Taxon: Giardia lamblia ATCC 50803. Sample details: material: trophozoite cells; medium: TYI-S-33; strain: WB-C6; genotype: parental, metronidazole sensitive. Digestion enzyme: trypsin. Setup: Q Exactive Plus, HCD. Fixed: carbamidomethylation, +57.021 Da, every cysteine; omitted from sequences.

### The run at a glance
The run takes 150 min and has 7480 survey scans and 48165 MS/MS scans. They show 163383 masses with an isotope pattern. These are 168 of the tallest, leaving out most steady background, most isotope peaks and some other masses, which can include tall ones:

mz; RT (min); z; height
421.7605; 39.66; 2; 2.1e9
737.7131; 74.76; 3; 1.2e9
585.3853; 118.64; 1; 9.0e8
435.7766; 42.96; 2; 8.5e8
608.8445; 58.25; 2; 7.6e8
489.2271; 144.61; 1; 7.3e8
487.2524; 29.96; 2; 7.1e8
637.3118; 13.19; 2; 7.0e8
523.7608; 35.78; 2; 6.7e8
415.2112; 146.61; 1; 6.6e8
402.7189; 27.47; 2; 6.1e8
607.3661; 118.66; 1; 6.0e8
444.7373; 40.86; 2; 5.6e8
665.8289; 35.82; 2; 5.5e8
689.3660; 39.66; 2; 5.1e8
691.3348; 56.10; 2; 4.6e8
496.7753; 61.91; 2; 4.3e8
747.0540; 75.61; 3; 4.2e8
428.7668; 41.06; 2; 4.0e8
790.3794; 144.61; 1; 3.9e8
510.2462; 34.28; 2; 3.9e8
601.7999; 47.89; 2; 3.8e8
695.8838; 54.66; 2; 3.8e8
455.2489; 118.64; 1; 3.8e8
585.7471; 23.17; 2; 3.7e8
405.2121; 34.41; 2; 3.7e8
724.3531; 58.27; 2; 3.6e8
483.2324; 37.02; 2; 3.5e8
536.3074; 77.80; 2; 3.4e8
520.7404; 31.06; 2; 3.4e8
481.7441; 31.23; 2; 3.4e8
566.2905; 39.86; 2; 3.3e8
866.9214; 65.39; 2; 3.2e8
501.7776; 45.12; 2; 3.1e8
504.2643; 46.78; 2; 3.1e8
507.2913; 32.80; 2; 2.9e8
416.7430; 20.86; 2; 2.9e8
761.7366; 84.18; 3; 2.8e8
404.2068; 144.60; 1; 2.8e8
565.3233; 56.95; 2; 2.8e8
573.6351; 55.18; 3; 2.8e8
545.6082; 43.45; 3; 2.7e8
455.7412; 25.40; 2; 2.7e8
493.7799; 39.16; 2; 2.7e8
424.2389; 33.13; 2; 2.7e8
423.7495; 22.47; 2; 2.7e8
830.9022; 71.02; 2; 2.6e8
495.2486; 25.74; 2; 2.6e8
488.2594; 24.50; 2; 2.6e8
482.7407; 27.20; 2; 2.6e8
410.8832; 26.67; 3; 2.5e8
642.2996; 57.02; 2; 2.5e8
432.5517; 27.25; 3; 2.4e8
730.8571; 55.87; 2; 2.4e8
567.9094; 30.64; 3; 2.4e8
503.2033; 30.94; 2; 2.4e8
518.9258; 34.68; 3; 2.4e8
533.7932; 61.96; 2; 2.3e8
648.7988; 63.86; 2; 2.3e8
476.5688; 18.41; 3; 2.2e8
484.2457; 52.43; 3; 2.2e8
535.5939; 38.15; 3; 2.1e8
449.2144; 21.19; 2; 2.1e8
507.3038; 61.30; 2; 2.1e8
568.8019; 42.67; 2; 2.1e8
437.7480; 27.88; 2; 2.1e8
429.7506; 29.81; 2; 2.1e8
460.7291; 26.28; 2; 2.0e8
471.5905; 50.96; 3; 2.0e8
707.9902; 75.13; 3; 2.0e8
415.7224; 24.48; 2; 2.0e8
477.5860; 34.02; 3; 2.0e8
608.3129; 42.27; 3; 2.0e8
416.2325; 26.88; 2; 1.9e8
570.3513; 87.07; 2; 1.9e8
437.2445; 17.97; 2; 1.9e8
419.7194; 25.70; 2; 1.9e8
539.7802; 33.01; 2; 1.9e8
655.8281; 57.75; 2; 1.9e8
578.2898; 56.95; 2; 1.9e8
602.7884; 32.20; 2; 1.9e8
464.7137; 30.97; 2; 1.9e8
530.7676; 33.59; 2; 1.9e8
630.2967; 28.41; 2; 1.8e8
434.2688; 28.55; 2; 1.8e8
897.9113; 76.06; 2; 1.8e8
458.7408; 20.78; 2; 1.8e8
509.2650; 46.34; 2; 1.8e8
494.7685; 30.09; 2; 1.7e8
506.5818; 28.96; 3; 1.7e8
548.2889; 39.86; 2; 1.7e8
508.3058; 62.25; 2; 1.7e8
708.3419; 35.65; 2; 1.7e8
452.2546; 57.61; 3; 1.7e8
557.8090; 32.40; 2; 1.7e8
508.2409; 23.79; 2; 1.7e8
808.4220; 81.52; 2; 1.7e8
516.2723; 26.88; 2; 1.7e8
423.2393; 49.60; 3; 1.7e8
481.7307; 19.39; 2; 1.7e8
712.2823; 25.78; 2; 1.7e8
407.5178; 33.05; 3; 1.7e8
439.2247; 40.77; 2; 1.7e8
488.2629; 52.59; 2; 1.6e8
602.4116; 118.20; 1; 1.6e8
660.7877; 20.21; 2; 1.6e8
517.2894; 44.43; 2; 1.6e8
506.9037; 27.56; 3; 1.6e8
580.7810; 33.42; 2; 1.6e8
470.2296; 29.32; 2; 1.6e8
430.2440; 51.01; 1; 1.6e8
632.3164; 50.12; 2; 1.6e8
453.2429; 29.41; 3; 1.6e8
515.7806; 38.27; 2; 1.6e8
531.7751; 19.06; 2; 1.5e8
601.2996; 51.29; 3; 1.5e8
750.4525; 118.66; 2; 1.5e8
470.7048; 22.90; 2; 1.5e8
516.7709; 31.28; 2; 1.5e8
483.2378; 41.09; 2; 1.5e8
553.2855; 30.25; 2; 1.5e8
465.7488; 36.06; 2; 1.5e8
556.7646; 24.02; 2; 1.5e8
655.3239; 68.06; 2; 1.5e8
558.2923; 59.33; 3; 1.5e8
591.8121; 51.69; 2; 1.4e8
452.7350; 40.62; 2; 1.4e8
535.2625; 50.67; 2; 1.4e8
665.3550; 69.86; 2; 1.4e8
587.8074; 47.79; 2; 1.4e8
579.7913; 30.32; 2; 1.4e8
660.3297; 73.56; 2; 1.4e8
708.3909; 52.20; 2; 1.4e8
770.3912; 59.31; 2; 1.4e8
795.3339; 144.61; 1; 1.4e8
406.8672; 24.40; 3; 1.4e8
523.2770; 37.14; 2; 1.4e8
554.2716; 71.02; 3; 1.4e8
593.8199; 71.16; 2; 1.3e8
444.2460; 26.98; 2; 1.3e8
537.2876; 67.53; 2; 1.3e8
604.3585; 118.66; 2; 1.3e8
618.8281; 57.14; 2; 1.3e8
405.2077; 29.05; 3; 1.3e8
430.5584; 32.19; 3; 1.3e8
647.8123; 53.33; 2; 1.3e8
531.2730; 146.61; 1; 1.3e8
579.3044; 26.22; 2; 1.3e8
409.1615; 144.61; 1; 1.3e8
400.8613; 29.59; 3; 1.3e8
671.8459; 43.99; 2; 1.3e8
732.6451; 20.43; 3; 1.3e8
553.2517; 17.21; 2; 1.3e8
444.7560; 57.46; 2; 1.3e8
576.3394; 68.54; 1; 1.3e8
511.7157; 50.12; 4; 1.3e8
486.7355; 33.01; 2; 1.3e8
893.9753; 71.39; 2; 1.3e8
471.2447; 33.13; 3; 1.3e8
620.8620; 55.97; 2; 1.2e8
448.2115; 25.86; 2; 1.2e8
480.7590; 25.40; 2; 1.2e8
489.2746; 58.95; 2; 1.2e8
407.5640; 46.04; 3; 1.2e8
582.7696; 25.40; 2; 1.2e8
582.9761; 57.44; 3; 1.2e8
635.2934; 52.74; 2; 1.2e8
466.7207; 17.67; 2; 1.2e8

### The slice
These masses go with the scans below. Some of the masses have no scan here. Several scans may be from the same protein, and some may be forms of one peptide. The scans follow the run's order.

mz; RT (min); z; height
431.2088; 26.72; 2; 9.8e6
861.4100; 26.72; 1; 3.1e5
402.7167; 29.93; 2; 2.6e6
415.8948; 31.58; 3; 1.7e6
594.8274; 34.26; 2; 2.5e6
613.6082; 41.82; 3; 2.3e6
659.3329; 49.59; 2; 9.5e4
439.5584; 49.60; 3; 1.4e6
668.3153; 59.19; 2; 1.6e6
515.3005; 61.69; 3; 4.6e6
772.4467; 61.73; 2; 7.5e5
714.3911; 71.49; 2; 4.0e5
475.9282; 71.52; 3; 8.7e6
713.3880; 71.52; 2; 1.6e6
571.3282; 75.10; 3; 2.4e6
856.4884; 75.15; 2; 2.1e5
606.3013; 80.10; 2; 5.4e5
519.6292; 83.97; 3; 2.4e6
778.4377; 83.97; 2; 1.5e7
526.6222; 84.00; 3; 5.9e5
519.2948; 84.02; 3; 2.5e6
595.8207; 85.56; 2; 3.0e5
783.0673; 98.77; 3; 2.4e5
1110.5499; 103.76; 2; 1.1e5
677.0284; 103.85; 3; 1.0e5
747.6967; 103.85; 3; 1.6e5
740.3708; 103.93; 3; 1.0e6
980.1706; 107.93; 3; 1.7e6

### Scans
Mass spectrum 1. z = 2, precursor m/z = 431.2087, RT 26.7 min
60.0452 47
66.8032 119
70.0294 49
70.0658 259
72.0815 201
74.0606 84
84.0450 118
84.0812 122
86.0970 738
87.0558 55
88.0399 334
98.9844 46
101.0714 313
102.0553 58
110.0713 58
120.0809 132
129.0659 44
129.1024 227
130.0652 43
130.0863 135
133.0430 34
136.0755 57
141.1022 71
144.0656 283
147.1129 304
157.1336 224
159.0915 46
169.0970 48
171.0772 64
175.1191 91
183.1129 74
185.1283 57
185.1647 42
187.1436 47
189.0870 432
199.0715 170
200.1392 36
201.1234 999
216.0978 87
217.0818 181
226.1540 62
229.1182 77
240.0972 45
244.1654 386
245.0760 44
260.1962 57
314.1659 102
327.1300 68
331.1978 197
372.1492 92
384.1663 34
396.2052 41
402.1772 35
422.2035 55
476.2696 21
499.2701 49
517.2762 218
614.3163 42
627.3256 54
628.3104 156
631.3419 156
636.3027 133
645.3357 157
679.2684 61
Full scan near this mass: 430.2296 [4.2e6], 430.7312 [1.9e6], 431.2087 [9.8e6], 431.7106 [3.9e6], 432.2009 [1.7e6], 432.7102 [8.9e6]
Rank 1: DTQWSPK, confident
From: Malate dehydrogenase (GL50803_0014285, A8BE38)
Peak labels: 60.0452 immonium S, 70.0658 immonium P, 74.0606 immonium T, 84.0450 immonium Q-NH3, 84.0812 immonium K-NH3, 88.0399 a1, 101.0714 immonium Q, 129.1024 y1-H2O, 130.0863 y1-NH3, 147.1129 y1, 159.0915 immonium W, 189.0870 a2, 199.0715 b2-H2O, 217.0818 b2, 226.1540 y2-H2O, 244.1654 y2, 327.1300 b3-H2O, 331.1978 y3, 384.1663 int. QWS-H2O, 402.1772 int. QWS, 422.2035 parent-H2O++, 499.2701 y4-H2O, 517.2762 y4, 627.3256 y5-H2O, 628.3104 y5-NH3, 645.3357 y5

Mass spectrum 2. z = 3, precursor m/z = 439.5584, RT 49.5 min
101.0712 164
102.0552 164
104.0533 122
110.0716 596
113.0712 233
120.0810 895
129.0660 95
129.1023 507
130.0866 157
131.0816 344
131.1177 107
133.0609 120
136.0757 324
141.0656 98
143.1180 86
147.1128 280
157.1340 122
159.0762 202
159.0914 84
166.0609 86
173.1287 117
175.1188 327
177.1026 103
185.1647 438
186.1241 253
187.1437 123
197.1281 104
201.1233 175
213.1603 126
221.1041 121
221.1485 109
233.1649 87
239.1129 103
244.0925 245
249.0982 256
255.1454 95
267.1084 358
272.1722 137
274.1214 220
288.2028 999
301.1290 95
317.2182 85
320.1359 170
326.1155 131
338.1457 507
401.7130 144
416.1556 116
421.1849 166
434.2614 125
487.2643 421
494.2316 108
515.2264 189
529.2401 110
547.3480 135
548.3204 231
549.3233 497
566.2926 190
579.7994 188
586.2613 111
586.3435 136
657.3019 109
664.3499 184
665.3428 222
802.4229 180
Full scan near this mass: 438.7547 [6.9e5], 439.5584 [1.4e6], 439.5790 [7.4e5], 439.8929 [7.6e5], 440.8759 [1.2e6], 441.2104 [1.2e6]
Rank 1: GTDQIHVYDLR, likely
From: WD40 repeat protein (GL50803_007807, A8BI18), if the peptide is right
Peak labels: 101.0712 immonium Q, 110.0716 immonium H, 131.0816 a2, 136.0757 immonium Y, 141.0656 b2-H2O, 159.0762 b2, 175.1188 y1, 288.2028 y2, 401.7130 y6++, 494.2316 int. DQIH, 515.2264 int. HVYD, 566.2926 y4, 579.7994 y9++, 802.4229 y6

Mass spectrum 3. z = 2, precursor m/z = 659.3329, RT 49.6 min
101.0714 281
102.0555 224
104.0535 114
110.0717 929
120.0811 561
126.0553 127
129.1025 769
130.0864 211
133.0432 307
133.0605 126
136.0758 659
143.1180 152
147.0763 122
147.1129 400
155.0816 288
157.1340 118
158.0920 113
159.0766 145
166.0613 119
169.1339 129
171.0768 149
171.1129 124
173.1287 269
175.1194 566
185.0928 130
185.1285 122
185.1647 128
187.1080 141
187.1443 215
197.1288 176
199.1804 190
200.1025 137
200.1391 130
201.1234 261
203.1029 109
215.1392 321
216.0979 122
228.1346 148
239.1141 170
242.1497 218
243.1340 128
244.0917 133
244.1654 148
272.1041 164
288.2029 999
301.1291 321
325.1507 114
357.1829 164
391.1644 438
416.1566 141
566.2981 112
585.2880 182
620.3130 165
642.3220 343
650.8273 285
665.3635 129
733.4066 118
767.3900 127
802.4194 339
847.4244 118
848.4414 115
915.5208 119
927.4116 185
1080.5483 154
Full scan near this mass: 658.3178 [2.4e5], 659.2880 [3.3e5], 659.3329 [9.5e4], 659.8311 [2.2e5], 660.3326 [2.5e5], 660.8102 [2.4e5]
Rank 1: GTDQIHVYDLR isolated at M+1, confident
From: WD40 repeat protein (GL50803_007807, A8BI18)
Peak labels: 101.0714 immonium Q, 110.0717 immonium H, 136.0758 immonium Y, 158.0920 y1-NH3, 159.0766 b2, 175.1194 y1, 288.2029 y2, 566.2981 y4, 665.3635 y5, 802.4194 y6, 915.5208 y7

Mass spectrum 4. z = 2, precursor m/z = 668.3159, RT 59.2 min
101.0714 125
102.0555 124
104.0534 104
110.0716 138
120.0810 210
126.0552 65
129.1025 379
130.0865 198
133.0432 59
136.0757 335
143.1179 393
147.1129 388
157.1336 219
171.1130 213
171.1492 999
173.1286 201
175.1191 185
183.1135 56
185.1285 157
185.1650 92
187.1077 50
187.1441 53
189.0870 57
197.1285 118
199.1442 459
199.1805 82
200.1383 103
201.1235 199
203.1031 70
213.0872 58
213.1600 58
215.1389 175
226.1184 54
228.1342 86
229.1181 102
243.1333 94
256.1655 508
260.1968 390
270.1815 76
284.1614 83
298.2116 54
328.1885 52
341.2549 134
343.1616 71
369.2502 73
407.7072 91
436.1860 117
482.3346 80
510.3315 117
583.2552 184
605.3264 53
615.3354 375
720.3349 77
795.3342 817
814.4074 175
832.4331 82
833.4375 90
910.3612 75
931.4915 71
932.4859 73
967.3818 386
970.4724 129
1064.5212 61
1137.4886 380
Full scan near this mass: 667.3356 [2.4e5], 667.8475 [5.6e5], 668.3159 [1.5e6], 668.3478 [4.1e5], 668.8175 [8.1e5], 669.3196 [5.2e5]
Rank 1: VVGIGDPDFCEK, confident
From: Uncharacterized protein (GL50803_0010901, D3KGJ1)
Peak labels: 102.0555 immonium E, 120.0810 immonium F, 129.1025 y1-H2O, 130.0865 y1-NH3, 133.0432 immonium C(cam), 143.1179 int. GI-CO, 147.1129 y1, 171.1130 int. GI, 171.1492 a2, 199.1442 b2, 213.0872 int. DP, 228.1342 int. GIG, 256.1655 b3, 270.1815 int. VGI, 341.2549 a4, 343.1616 int. GIGD, 369.2502 b4, 436.1860 y3, 583.2552 y4, 795.3342 y6, 910.3612 y7, 967.3818 y8, 1137.4886 y10

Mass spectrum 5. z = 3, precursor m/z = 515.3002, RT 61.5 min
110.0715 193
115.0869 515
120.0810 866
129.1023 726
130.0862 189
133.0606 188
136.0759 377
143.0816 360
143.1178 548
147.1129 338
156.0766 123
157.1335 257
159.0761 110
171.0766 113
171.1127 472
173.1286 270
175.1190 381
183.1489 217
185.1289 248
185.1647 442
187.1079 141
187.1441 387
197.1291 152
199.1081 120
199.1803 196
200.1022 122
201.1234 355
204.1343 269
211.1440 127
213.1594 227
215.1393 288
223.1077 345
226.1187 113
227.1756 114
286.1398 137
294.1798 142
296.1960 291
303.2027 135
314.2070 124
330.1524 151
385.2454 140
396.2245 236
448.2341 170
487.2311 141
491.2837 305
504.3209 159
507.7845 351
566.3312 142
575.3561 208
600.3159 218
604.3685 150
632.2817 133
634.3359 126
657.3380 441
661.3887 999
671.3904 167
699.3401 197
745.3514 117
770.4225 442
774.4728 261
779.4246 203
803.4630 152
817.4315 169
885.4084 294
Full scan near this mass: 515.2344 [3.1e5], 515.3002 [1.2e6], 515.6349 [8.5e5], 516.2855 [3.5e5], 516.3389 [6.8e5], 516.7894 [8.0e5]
Rank 1: AVKPTCLLGLSTVGK, confident
From: Malate dehydrogenase (GL50803_0014285, A8BE38)
Peak labels: 129.1023 y1-H2O, 130.0862 y1-NH3, 143.1178 a2, 147.1129 y1, 171.1127 b2, 187.1079 y2-NH3, 204.1343 y2, 303.2027 y3, 487.2311 int. KPTC, 491.2837 y5, 604.3685 y6, 657.3380 b6, 661.3887 y7, 770.4225 b7, 774.4728 y8

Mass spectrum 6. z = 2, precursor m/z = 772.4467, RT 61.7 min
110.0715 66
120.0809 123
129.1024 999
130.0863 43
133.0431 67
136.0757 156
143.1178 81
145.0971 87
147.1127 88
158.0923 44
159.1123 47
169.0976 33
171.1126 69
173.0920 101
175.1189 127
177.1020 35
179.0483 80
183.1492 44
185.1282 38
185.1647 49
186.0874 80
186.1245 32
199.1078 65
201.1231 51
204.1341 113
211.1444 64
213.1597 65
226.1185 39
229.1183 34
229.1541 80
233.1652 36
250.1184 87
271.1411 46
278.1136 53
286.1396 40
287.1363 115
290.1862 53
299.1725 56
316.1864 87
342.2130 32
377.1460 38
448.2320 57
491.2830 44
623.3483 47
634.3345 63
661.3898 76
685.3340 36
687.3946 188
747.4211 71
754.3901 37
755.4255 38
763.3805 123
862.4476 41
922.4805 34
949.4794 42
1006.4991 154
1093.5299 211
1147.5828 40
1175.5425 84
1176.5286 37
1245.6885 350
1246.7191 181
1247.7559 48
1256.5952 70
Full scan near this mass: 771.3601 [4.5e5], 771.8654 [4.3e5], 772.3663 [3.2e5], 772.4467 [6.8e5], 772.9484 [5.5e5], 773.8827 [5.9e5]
The same neutral mass as scan 5, in a different charge state and at about the same time. The peaks in common include scan 5's b2, y1, y2, y5 and y7.
Rank 1: AVKPTCLLGLSTVGK, probable
From: Malate dehydrogenase (GL50803_0014285, A8BE38)
Peak labels: 129.1024 y1-H2O, 130.0863 y1-NH3, 133.0431 immonium C(cam), 143.1178 a2, 147.1127 y1, 171.1126 b2, 186.1245 y2-H2O, 204.1341 y2, 491.2830 y5, 623.3483 y12++, 661.3898 y7, 687.3946 y13++, 1245.6885 y12

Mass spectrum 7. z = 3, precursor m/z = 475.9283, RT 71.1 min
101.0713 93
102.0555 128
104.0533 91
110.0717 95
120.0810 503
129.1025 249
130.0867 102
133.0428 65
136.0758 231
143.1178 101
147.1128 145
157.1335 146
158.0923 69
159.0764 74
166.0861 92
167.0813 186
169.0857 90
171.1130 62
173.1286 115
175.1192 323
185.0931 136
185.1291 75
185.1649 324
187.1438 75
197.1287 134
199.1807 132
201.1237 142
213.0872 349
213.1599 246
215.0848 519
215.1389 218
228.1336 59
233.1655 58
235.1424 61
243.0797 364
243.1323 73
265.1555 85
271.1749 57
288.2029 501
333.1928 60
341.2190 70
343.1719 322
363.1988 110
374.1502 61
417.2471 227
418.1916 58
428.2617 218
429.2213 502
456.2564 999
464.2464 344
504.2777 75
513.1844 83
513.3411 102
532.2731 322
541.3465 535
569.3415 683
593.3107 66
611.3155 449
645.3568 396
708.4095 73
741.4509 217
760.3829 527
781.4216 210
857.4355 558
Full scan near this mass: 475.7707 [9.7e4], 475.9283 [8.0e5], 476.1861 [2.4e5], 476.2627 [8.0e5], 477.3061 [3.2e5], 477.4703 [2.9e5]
Rank 1: RGELLPDLDEIR, confident
From: Malate dehydrogenase (GL50803_0014285, A8BE38)
Peak labels: 102.0555 immonium E, 158.0923 y1-NH3, 175.1192 y1, 185.0931 int. PD-CO, 213.0872 int. PD, 215.1389 int. EL-CO, 243.1323 int. EL, 271.1749 y2-NH3, 288.2029 y2, 343.1719 b3, 417.2471 y3, 428.2617 a4, 429.2213 y7++, 456.2564 b4, 532.2731 y4, 541.3465 a5, 569.3415 b5, 645.3568 y5, 760.3829 y6, 781.4216 b7, 857.4355 y7

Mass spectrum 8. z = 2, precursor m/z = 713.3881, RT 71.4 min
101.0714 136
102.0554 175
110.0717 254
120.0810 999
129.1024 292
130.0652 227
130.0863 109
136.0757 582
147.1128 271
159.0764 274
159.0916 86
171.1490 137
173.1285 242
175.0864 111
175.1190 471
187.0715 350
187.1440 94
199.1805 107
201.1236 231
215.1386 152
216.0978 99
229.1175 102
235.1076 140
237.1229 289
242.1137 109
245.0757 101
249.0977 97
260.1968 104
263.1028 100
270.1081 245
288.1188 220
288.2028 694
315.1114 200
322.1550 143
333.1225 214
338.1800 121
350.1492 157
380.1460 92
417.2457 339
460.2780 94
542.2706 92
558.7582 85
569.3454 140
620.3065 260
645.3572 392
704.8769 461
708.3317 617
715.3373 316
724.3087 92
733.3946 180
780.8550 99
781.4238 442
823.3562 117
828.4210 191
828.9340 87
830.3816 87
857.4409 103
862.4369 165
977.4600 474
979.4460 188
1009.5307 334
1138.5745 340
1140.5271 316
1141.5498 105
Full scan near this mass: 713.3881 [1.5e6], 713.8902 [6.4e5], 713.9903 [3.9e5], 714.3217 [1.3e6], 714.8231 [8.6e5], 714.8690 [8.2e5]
Same neutral mass as scan 7, at another charge and at about the same time. Recurring here: that scan's b5, b7, y1, y2, y3, y5 and y7.
Rank 1: RGELLPDLDEIR, probable
From: Malate dehydrogenase (GL50803_0014285, A8BE38)
Peak labels: 102.0554 immonium E, 175.1190 y1, 288.2028 y2, 417.2457 y3, 569.3454 b5, 645.3572 y5, 704.8769 parent-NH3++, 781.4238 b7, 857.4409 y7, 1009.5307 b9, 1138.5745 b10

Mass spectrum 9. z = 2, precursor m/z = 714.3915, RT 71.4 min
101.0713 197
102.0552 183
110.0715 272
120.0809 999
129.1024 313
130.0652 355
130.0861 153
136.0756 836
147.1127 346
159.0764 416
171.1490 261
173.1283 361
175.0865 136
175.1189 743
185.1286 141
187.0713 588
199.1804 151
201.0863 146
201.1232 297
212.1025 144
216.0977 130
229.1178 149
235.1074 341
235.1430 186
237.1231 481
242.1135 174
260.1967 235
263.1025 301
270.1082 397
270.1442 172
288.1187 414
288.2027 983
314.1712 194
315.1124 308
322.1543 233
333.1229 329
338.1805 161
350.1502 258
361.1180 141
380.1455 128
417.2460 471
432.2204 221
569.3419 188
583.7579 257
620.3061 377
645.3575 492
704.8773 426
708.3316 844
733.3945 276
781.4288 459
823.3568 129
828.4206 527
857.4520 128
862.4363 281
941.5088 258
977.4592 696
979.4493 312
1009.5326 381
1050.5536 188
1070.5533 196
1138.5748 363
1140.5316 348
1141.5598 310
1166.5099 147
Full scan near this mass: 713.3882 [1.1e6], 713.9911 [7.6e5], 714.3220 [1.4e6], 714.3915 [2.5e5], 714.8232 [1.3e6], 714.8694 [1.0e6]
Rank 1: RGELLPDLDEIR isolated at M+2, likely
From: Malate dehydrogenase (GL50803_0014285, A8BE38), if the peptide is right
Peak labels: 102.0552 immonium E, 175.1189 y1, 288.2027 y2, 417.2460 y3, 569.3419 b5, 645.3575 y5, 704.8773 parent-NH3++, 781.4288 b7, 1009.5326 b9, 1138.5748 b10

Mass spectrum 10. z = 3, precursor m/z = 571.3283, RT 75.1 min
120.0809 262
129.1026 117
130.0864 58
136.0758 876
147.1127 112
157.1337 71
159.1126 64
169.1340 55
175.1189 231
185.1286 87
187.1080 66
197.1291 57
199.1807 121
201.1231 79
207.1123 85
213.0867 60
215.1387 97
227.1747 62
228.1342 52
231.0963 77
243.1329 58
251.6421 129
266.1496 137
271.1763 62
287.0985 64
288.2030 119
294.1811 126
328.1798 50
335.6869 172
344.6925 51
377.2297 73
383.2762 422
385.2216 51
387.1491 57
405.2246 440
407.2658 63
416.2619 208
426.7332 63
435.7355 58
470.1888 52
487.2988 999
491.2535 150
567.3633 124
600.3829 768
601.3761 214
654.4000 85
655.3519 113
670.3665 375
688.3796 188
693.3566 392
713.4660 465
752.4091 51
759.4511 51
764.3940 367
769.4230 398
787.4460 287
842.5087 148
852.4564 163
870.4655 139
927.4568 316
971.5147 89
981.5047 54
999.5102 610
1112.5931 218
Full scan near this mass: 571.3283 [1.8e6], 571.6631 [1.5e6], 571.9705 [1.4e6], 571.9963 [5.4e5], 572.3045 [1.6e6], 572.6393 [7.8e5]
Rank 1: RILPSSDTELLAQLR, confident
From: Malate dehydrogenase (GL50803_0014285, A8BE38)
Peak labels: 157.1337 int. LA-CO, 175.1189 y1, 185.1286 int. LA, 199.1807 int. IL-CO, 213.0867 int. TE-H2O, 215.1387 int. EL-CO, 227.1747 int. IL, 231.0963 int. TE, 243.1329 int. EL, 271.1763 y2-NH3, 288.2030 y2, 383.2762 b3, 387.1491 int. PSSD, 416.2619 y3, 426.7332 b8-H2O++, 435.7355 b8++, 487.2988 y4, 491.2535 b9-H2O++, 567.3633 b5, 600.3829 y5, 654.4000 b6, 713.4660 y6, 769.4230 b7, 842.5087 y7, 852.4564 b8-H2O, 870.4655 b8, 971.5147 a9, 981.5047 b9-H2O, 999.5102 b9, 1112.5931 b10

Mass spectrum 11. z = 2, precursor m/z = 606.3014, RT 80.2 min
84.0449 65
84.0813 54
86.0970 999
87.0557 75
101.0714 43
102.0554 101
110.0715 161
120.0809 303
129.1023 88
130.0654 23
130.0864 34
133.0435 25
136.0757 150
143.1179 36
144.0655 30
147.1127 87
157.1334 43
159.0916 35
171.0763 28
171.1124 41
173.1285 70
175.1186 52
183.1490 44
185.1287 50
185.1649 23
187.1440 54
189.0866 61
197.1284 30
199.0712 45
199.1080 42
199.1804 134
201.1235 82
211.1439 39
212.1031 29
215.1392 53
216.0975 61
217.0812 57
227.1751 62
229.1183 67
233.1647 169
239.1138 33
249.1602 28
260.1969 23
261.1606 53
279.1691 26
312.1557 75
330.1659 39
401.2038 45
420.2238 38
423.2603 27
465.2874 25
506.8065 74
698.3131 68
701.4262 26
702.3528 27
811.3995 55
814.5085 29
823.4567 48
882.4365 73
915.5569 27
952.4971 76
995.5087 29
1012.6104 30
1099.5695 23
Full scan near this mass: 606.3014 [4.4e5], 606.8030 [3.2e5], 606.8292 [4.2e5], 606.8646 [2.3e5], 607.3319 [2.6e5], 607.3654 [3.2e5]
Rank 1: DTLAIYDWSK, confident
From: WD40 repeat protein (GL50803_007807, A8BI18)
Peak labels: 84.0813 immonium K-NH3, 86.0970 immonium L/I, 129.1023 y1-H2O, 130.0864 y1-NH3, 136.0757 immonium Y, 147.1127 y1, 157.1334 int. LA-CO, 159.0916 immonium W, 185.1287 int. LA, 187.1440 int. TL-CO, 189.0866 a2, 197.1284 int. TL-H2O, 199.0712 b2-H2O, 215.1392 int. TL, 217.0812 b2, 312.1557 b3-H2O, 330.1659 b3, 401.2038 b4, 420.2238 y3, 698.3131 y5, 811.3995 y6, 882.4365 y7, 995.5087 y8
Another precursor seems to contribute: LFEESLAYLK, 2+, precursor 606.83. Ions: 260.1969 y2, 261.1606 b2, 423.2603 y3, 823.4567 y7, 952.4971 y8, 1099.5695 y9

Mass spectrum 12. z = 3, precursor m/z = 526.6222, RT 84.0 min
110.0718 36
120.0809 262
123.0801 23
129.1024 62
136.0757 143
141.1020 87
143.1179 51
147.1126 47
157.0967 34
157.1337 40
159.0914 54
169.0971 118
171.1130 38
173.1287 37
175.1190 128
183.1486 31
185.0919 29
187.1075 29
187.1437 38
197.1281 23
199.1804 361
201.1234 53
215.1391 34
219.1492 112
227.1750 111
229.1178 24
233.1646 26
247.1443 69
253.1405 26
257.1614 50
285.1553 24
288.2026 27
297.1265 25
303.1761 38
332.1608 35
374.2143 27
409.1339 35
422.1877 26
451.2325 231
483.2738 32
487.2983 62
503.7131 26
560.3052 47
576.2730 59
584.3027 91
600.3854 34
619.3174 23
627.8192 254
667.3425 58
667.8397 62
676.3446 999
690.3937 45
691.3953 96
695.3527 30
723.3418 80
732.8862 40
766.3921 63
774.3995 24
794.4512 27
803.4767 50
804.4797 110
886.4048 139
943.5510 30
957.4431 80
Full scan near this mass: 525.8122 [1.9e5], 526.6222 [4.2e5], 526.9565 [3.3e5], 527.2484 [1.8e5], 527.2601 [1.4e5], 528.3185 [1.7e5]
Against scan 10, the neutral mass is about 134.12 Da lighter. Recurring here: that scan's y1, y2, y4 and y5.
Rank 1: ILPSSDTELLAQLR, carrying a sodium ion in place of a proton (+21.982 Da) at an undetermined site, probable
From: Malate dehydrogenase (GL50803_0014285, A8BE38)
Peak labels: 157.0967 int. PS-CO, 175.1190 y1, 185.0919 int. PS, 199.1804 a2, 227.1750 b2, 288.2026 y2, 451.2325 y12+++, 483.2738 y8++, 487.2983 y4, 584.3027 y10++, 600.3854 y5, 627.8192 y11++, 667.3425 y12-H2O++, 667.8397 y12-H2O++ M+1, 676.3446 y12++, 732.8862 y13++

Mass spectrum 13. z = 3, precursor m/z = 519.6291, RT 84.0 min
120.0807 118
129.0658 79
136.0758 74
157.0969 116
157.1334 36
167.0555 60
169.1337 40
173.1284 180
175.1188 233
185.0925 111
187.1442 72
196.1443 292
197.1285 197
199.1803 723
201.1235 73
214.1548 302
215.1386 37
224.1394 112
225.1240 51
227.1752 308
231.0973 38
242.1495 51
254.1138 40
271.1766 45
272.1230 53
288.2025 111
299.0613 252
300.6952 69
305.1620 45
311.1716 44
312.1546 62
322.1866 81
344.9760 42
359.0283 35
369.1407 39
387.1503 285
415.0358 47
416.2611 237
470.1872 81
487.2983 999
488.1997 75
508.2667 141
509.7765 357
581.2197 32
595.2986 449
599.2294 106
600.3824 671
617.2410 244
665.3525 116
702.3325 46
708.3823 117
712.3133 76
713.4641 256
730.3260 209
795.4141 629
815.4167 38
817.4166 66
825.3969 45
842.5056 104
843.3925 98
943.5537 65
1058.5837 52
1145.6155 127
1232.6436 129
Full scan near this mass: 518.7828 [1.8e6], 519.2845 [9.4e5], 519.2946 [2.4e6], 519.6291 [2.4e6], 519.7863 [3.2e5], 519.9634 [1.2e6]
Rank 1: ILPSSDTELLAQLR isolated at M+1, confident
From: Malate dehydrogenase (GL50803_0014285, A8BE38)
Peak labels: 157.0969 int. PS-CO, 175.1188 y1, 185.0925 int. PS, 199.1803 a2, 214.1548 int. QL-CO, 227.1752 b2, 231.0973 int. TE, 242.1495 int. QL, 254.1138 int. PSS-H2O, 271.1766 y2-NH3, 272.1230 int. PSS, 288.2025 y2, 300.6952 y5++, 387.1503 int. PSSD, 416.2611 y3, 487.2983 y4, 488.1997 int. PSSDT, 600.3824 y5, 617.2410 int. PSSDTE, 665.3525 y12++, 713.4641 y6, 825.3969 b8-H2O, 842.5056 y7, 943.5537 y8, 1058.5837 y9, 1145.6155 y10, 1232.6436 y11

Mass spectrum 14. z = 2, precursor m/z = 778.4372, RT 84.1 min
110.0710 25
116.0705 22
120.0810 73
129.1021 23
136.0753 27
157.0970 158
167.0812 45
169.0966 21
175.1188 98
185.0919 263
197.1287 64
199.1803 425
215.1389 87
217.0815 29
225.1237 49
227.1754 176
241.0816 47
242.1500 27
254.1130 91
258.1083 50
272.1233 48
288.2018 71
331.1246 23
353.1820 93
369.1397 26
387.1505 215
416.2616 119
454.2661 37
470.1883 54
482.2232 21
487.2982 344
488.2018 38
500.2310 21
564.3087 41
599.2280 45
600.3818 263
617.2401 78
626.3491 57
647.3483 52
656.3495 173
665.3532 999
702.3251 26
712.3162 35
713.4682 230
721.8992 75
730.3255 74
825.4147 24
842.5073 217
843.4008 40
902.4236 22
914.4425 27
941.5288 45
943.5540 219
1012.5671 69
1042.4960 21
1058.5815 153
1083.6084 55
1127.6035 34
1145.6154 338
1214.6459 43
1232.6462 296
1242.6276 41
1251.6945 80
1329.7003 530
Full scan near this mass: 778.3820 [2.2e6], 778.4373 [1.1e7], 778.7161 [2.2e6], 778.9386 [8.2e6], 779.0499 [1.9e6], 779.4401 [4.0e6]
Against scan 12, the neutral mass is about 21.98 Da lighter. The peaks in common include scan 12's b2, y1, y2, y4 and y5. Moved by the same mass, divided by the ion's charge: that scan's y12++ to 665.3532, y13++ to 721.8992.
Rank 1: ILPSSDTELLAQLR, confident
From: Malate dehydrogenase (GL50803_0014285, A8BE38)
Peak labels: 157.0970 int. PS-CO, 167.0812 int. PS-H2O, 175.1188 y1, 185.0919 int. PS, 199.1803 a2, 217.0815 int. DT, 227.1754 b2, 242.1500 int. QL, 254.1130 int. PSS-H2O, 272.1233 int. PSS, 288.2018 y2, 387.1505 int. PSSD, 416.2616 y3, 487.2982 y4, 488.2018 int. PSSDT, 564.3087 y10-H2O++, 600.3818 y5, 617.2401 int. PSSDTE, 656.3495 y12-H2O++, 665.3532 y12++, 713.4682 y6, 721.8992 y13++, 842.5073 y7, 843.4008 b8, 943.5540 y8, 1058.5815 y9, 1127.6035 y10-H2O, 1145.6154 y10, 1214.6459 y11-H2O, 1232.6462 y11, 1329.7003 y12

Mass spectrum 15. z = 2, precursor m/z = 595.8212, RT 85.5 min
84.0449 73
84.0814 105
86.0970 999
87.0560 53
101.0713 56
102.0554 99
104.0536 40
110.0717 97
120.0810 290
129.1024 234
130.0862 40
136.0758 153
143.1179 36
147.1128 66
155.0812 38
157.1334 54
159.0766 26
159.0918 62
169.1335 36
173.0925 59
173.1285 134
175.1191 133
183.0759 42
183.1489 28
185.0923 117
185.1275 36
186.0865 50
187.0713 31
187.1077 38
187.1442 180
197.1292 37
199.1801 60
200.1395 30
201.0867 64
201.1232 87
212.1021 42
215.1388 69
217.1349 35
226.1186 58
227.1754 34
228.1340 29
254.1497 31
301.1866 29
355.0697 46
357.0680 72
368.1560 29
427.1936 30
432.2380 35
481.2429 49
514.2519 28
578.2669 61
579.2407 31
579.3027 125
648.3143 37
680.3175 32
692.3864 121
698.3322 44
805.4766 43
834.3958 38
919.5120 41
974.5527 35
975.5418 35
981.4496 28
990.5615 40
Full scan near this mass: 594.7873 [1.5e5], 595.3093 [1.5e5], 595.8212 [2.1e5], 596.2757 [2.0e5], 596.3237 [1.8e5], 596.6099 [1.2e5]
Rank 1: EAANLIFWAR, confident
From: Uncharacterized protein (GL50803_006413, A0A644F668)
Peak labels: 84.0449 immonium E-H2O, 86.0970 immonium L/I, 87.0560 immonium N, 102.0554 a1, 120.0810 immonium F, 159.0918 immonium W, 173.0925 a2, 175.1191 y1, 183.0759 b2-H2O, 186.0865 int. AN, 199.1801 int. LI-CO, 200.1395 int. NL-CO, 201.0867 b2, 227.1754 int. LI, 228.1340 int. NL, 368.1560 b4-H2O, 432.2380 y3, 481.2429 b5-H2O, 579.3027 y4, 692.3864 y5, 805.4766 y6, 919.5120 y7, 990.5615 y8

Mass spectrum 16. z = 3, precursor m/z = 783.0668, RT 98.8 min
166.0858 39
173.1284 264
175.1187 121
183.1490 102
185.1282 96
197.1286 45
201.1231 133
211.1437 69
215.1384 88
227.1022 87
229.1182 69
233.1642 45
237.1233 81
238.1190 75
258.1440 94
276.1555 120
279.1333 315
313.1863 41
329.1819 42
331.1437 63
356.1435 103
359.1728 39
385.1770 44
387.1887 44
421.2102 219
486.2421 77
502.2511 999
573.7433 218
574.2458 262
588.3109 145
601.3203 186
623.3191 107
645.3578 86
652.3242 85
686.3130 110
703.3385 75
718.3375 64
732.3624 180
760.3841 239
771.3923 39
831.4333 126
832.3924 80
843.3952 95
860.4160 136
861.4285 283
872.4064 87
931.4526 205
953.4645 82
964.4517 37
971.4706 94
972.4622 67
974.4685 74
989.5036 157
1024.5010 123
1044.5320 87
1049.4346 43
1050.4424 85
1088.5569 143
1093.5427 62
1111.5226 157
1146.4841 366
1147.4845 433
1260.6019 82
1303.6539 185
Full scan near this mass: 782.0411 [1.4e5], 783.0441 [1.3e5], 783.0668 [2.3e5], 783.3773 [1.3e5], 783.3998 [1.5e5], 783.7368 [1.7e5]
Rank 1: KITDEMITGVSGALAQMVPEEK, confident
From: Malate dehydrogenase (GL50803_0014285, A8BE38)
Peak labels: 258.1440 y2-H2O, 276.1555 y2, 313.1863 int. LAQ, 329.1819 int. SGAL, 331.1437 int. AQM, 356.1435 int. PEE, 359.1728 int. QMV, 387.1887 y3-H2O, 486.2421 b9-H2O++, 502.2511 y4, 588.3109 b11++, 601.3203 y5, 652.3242 b13++, 718.3375 b6, 732.3624 y6, 831.4333 b7, 843.3952 y7-NH3, 860.4160 y7, 931.4526 y8, 971.4706 b9-H2O, 972.4622 b9-NH3, 989.5036 b9, 1044.5320 y9, 1088.5569 b10, 1303.6539 b13

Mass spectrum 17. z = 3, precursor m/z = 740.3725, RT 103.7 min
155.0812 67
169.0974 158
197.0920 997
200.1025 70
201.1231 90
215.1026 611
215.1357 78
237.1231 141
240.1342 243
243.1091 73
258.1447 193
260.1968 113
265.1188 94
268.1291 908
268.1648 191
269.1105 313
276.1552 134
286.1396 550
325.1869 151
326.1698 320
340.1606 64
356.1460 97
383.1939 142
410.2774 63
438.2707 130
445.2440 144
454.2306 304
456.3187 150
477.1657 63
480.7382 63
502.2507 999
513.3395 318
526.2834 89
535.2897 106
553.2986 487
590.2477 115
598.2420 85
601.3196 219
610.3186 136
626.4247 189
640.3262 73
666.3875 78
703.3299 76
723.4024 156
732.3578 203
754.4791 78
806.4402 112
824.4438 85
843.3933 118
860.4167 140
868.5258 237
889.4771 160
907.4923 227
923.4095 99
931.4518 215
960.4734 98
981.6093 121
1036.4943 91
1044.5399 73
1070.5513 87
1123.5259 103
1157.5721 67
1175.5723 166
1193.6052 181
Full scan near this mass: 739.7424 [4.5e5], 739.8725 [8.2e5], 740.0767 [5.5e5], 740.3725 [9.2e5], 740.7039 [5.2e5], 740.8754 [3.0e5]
Compared with scan 16, this peptide measures about 128.08 Da lighter. Recurring here: scan 16's y2, y4, y5, y6, y7, y8 and y9. Shifted by that mass: that scan's b6 to 590.2477 (b5 here), b10 to 960.4734 (b9 here), b13 to 1175.5723 (b12 here).
Rank 1: ITDEMITGVSGALAQMVPEEK, confident
From: Malate dehydrogenase (GL50803_0014285, A8BE38)
Peak labels: 215.1357 b2, 258.1447 y2-H2O, 276.1552 y2, 326.1698 int. VPE, 356.1460 int. PEE, 477.1657 int. TDEM, 502.2507 y4, 590.2477 b5, 601.3196 y5, 703.3299 b6, 732.3578 y6, 843.3933 b8-H2O, 860.4167 y7, 931.4518 y8, 960.4734 b9, 1044.5399 y9, 1175.5723 b12

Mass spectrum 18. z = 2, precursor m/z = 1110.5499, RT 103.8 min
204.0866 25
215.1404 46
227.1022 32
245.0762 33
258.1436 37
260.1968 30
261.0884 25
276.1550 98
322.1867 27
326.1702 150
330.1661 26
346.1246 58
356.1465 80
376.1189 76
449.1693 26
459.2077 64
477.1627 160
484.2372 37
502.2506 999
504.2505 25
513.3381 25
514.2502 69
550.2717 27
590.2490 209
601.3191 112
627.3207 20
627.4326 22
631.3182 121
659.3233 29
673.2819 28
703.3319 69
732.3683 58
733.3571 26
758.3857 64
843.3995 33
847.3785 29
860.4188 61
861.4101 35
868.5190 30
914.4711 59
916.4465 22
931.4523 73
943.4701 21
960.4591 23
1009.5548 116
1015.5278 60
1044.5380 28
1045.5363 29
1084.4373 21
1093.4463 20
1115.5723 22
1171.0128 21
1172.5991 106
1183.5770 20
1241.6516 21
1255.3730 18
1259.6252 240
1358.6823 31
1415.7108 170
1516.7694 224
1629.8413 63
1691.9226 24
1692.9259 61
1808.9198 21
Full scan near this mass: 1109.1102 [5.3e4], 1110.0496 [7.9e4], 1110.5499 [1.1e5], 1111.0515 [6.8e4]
Rank 1: ITDEMITGVSGALAQMVPEEK isolated at M+1, confident
From: Malate dehydrogenase (GL50803_0014285, A8BE38)
Peak labels: 215.1404 b2, 227.1022 int. PE, 245.0762 int. DE, 258.1436 y2-H2O, 261.0884 int. EM, 276.1550 y2, 326.1702 int. VPE, 330.1661 b3, 346.1246 int. TDE, 356.1465 int. PEE, 376.1189 int. DEM, 459.2077 b4, 477.1627 int. TDEM, 484.2372 y4-H2O, 502.2506 y4, 590.2490 b5, 601.3191 y5, 703.3319 b6, 732.3683 y6, 843.3995 b8-H2O, 860.4188 y7, 861.4101 b8, 931.4523 y8, 960.4591 b9, 1044.5380 y9, 1045.5363 y9 M+1, 1115.5723 y10, 1172.5991 y11, 1259.6252 y12, 1358.6823 y13, 1415.7108 y14, 1516.7694 y15, 1629.8413 y16

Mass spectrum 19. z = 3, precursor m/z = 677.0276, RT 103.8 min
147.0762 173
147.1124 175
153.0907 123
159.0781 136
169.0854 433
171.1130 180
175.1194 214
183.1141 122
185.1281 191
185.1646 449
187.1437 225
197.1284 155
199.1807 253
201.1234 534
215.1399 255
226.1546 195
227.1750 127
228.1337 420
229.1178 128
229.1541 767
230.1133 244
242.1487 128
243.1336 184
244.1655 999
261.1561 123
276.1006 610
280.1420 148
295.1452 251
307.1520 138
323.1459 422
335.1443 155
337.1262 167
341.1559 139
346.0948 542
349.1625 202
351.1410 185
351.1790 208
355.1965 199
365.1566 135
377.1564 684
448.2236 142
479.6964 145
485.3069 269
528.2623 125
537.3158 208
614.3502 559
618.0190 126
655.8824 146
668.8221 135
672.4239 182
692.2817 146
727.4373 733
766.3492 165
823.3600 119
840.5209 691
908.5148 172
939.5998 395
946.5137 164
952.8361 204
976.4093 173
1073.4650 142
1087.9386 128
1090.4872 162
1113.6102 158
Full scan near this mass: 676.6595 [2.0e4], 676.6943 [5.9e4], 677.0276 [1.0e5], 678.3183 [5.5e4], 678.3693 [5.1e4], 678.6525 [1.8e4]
Rank 1: LNEASDGMTGLVLLELQPK isolated at M+1, confident
From: Uncharacterized protein (GL50803_0010901, D3KGJ1)
Peak labels: 147.1124 y1, 226.1546 y2-H2O, 228.1337 b2, 244.1655 y2, 355.1965 y3-NH3, 485.3069 y4, 614.3502 y5, 727.4373 y6, 840.5209 y7, 939.5998 y8, 976.4093 b10

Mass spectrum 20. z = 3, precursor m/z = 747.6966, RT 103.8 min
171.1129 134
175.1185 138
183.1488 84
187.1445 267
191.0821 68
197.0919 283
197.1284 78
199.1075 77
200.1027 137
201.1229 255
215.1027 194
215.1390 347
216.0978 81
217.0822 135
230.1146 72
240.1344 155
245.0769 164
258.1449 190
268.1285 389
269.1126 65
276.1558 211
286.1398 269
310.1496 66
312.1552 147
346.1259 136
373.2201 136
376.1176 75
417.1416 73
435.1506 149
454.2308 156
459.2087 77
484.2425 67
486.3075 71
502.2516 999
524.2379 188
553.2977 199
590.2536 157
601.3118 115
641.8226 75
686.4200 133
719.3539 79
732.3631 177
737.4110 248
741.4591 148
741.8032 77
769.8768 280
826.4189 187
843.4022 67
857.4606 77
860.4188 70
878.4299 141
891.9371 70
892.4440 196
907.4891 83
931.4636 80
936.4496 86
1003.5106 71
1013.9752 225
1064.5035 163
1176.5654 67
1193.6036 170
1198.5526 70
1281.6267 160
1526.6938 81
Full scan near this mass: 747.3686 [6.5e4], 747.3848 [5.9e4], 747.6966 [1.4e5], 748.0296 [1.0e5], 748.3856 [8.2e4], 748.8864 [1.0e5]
Rank 1: unassigned

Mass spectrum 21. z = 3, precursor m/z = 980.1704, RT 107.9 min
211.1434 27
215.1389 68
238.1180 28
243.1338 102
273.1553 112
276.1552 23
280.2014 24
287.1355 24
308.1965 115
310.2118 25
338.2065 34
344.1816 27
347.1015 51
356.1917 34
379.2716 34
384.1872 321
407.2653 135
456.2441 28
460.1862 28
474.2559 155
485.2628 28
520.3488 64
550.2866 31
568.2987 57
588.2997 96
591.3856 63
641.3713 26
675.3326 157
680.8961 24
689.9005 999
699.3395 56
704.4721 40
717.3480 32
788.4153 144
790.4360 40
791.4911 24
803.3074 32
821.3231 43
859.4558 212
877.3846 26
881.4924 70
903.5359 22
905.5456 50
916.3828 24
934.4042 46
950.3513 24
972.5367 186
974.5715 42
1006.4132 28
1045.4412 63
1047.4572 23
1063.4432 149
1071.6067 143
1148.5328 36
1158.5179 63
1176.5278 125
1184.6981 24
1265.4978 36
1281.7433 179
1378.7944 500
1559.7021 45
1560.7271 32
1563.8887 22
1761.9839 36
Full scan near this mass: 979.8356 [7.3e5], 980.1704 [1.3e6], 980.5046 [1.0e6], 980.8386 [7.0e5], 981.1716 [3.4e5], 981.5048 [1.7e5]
Rank 1: EILETMCEGLPTGQPPIVLALSNPTEK isolated at M+1, confident
From: Malate dehydrogenase (GL50803_0014285, A8BE38)
Peak labels: 211.1434 int. LP, 215.1389 a2, 243.1338 b2, 276.1552 y2, 287.1355 int. TGQ, 308.1965 int. PPI, 310.2118 int. PIV, 338.2065 b3-H2O, 344.1816 int. LET, 347.1015 int. CEG, 384.1872 int. PTGQ, 407.2653 int. PPIV, 456.2441 y4-H2O, 460.1862 int. CEGL, 474.2559 y4, 485.2628 b4, 520.3488 int. PPIVL, 568.2987 b5-H2O, 588.2997 y5, 591.3856 int. PPIVLA, 641.3713 y12++, 675.3326 y6, 680.8961 y13-H2O++, 689.9005 y13++, 699.3395 b6-H2O, 717.3480 b6, 788.4153 y7, 859.4558 y8, 877.3846 b7, 881.4924 y17++, 972.5367 y9, 1006.4132 b8, 1045.4412 b9-H2O, 1063.4432 b9, 1071.6067 y10, 1148.5328 a10, 1158.5179 b10-H2O, 1176.5278 b10, 1184.6981 y11, 1281.7433 y12, 1378.7944 y13, 1559.7021 b14, 1563.8887 y15, 1761.9839 y17

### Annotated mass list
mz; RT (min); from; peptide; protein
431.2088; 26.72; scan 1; DTQWSPK; Malate dehydrogenase (A8BE38)
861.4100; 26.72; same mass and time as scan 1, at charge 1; DTQWSPK; Malate dehydrogenase (A8BE38)
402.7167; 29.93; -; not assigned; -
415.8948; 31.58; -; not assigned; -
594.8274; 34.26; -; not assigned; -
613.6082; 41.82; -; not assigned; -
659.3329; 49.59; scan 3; GTDQIHVYDLR isolated at M+1; WD40 repeat protein (A8BI18)
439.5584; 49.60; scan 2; GTDQIHVYDLR (uncertain); WD40 repeat protein (A8BI18), if the peptide is right
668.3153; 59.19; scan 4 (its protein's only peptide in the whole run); VVGIGDPDFCEK; Uncharacterized protein (D3KGJ1) (rests on one peptide)
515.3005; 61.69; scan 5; AVKPTCLLGLSTVGK; Malate dehydrogenase (A8BE38)
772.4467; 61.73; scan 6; AVKPTCLLGLSTVGK; Malate dehydrogenase (A8BE38)
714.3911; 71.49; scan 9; RGELLPDLDEIR isolated at M+2 (uncertain); Malate dehydrogenase (A8BE38), if the peptide is right
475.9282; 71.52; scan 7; RGELLPDLDEIR; Malate dehydrogenase (A8BE38)
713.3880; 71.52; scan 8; RGELLPDLDEIR; Malate dehydrogenase (A8BE38)
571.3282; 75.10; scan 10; RILPSSDTELLAQLR; Malate dehydrogenase (A8BE38)
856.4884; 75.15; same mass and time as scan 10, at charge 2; RILPSSDTELLAQLR; Malate dehydrogenase (A8BE38)
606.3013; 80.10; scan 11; DTLAIYDWSK; WD40 repeat protein (A8BI18)
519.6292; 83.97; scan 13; ILPSSDTELLAQLR isolated at M+1; Malate dehydrogenase (A8BE38)
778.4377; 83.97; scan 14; ILPSSDTELLAQLR; Malate dehydrogenase (A8BE38)
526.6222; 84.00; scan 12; ILPSSDTELLAQLR + a sodium ion in place of a proton (+21.982 Da) (site open); Malate dehydrogenase (A8BE38)
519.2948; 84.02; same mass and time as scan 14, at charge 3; ILPSSDTELLAQLR; Malate dehydrogenase (A8BE38)
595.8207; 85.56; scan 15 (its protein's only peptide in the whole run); EAANLIFWAR; Uncharacterized protein (A0A644F668) (rests on one peptide)
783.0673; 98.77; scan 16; KITDEMITGVSGALAQMVPEEK; Malate dehydrogenase (A8BE38)
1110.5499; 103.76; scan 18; ITDEMITGVSGALAQMVPEEK isolated at M+1; Malate dehydrogenase (A8BE38)
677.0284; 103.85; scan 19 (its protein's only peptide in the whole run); LNEASDGMTGLVLLELQPK isolated at M+1; Uncharacterized protein (D3KGJ1) (rests on one peptide)
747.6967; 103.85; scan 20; not assigned; -
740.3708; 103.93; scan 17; ITDEMITGVSGALAQMVPEEK; Malate dehydrogenase (A8BE38)
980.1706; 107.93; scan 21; EILETMCEGLPTGQPPIVLALSNPTEK isolated at M+1; Malate dehydrogenase (A8BE38)

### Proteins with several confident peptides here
- Scans 1, 5, 6, 7, 8, 10, 12, 13, 14, 16, 17, 18 and 21: 8 peptides of Malate dehydrogenase (GL50803_0014285, A8BE38). These scans cover residues 373-387, 392-418, 478-499, 502-513 and 535-556 of its 557 residues. Scan 9 may belong here too.
- Scans 3 and 11: 2 peptides of WD40 repeat protein (GL50803_007807, A8BI18). These scans cover residues 220-230 and 233-242 of its 558 residues. Scan 2 may belong here too.
- Scans 4 and 19: 2 peptides of Uncharacterized protein (GL50803_0010901, D3KGJ1). These scans cover residues 100-118 and 161-172 of its 174 residues.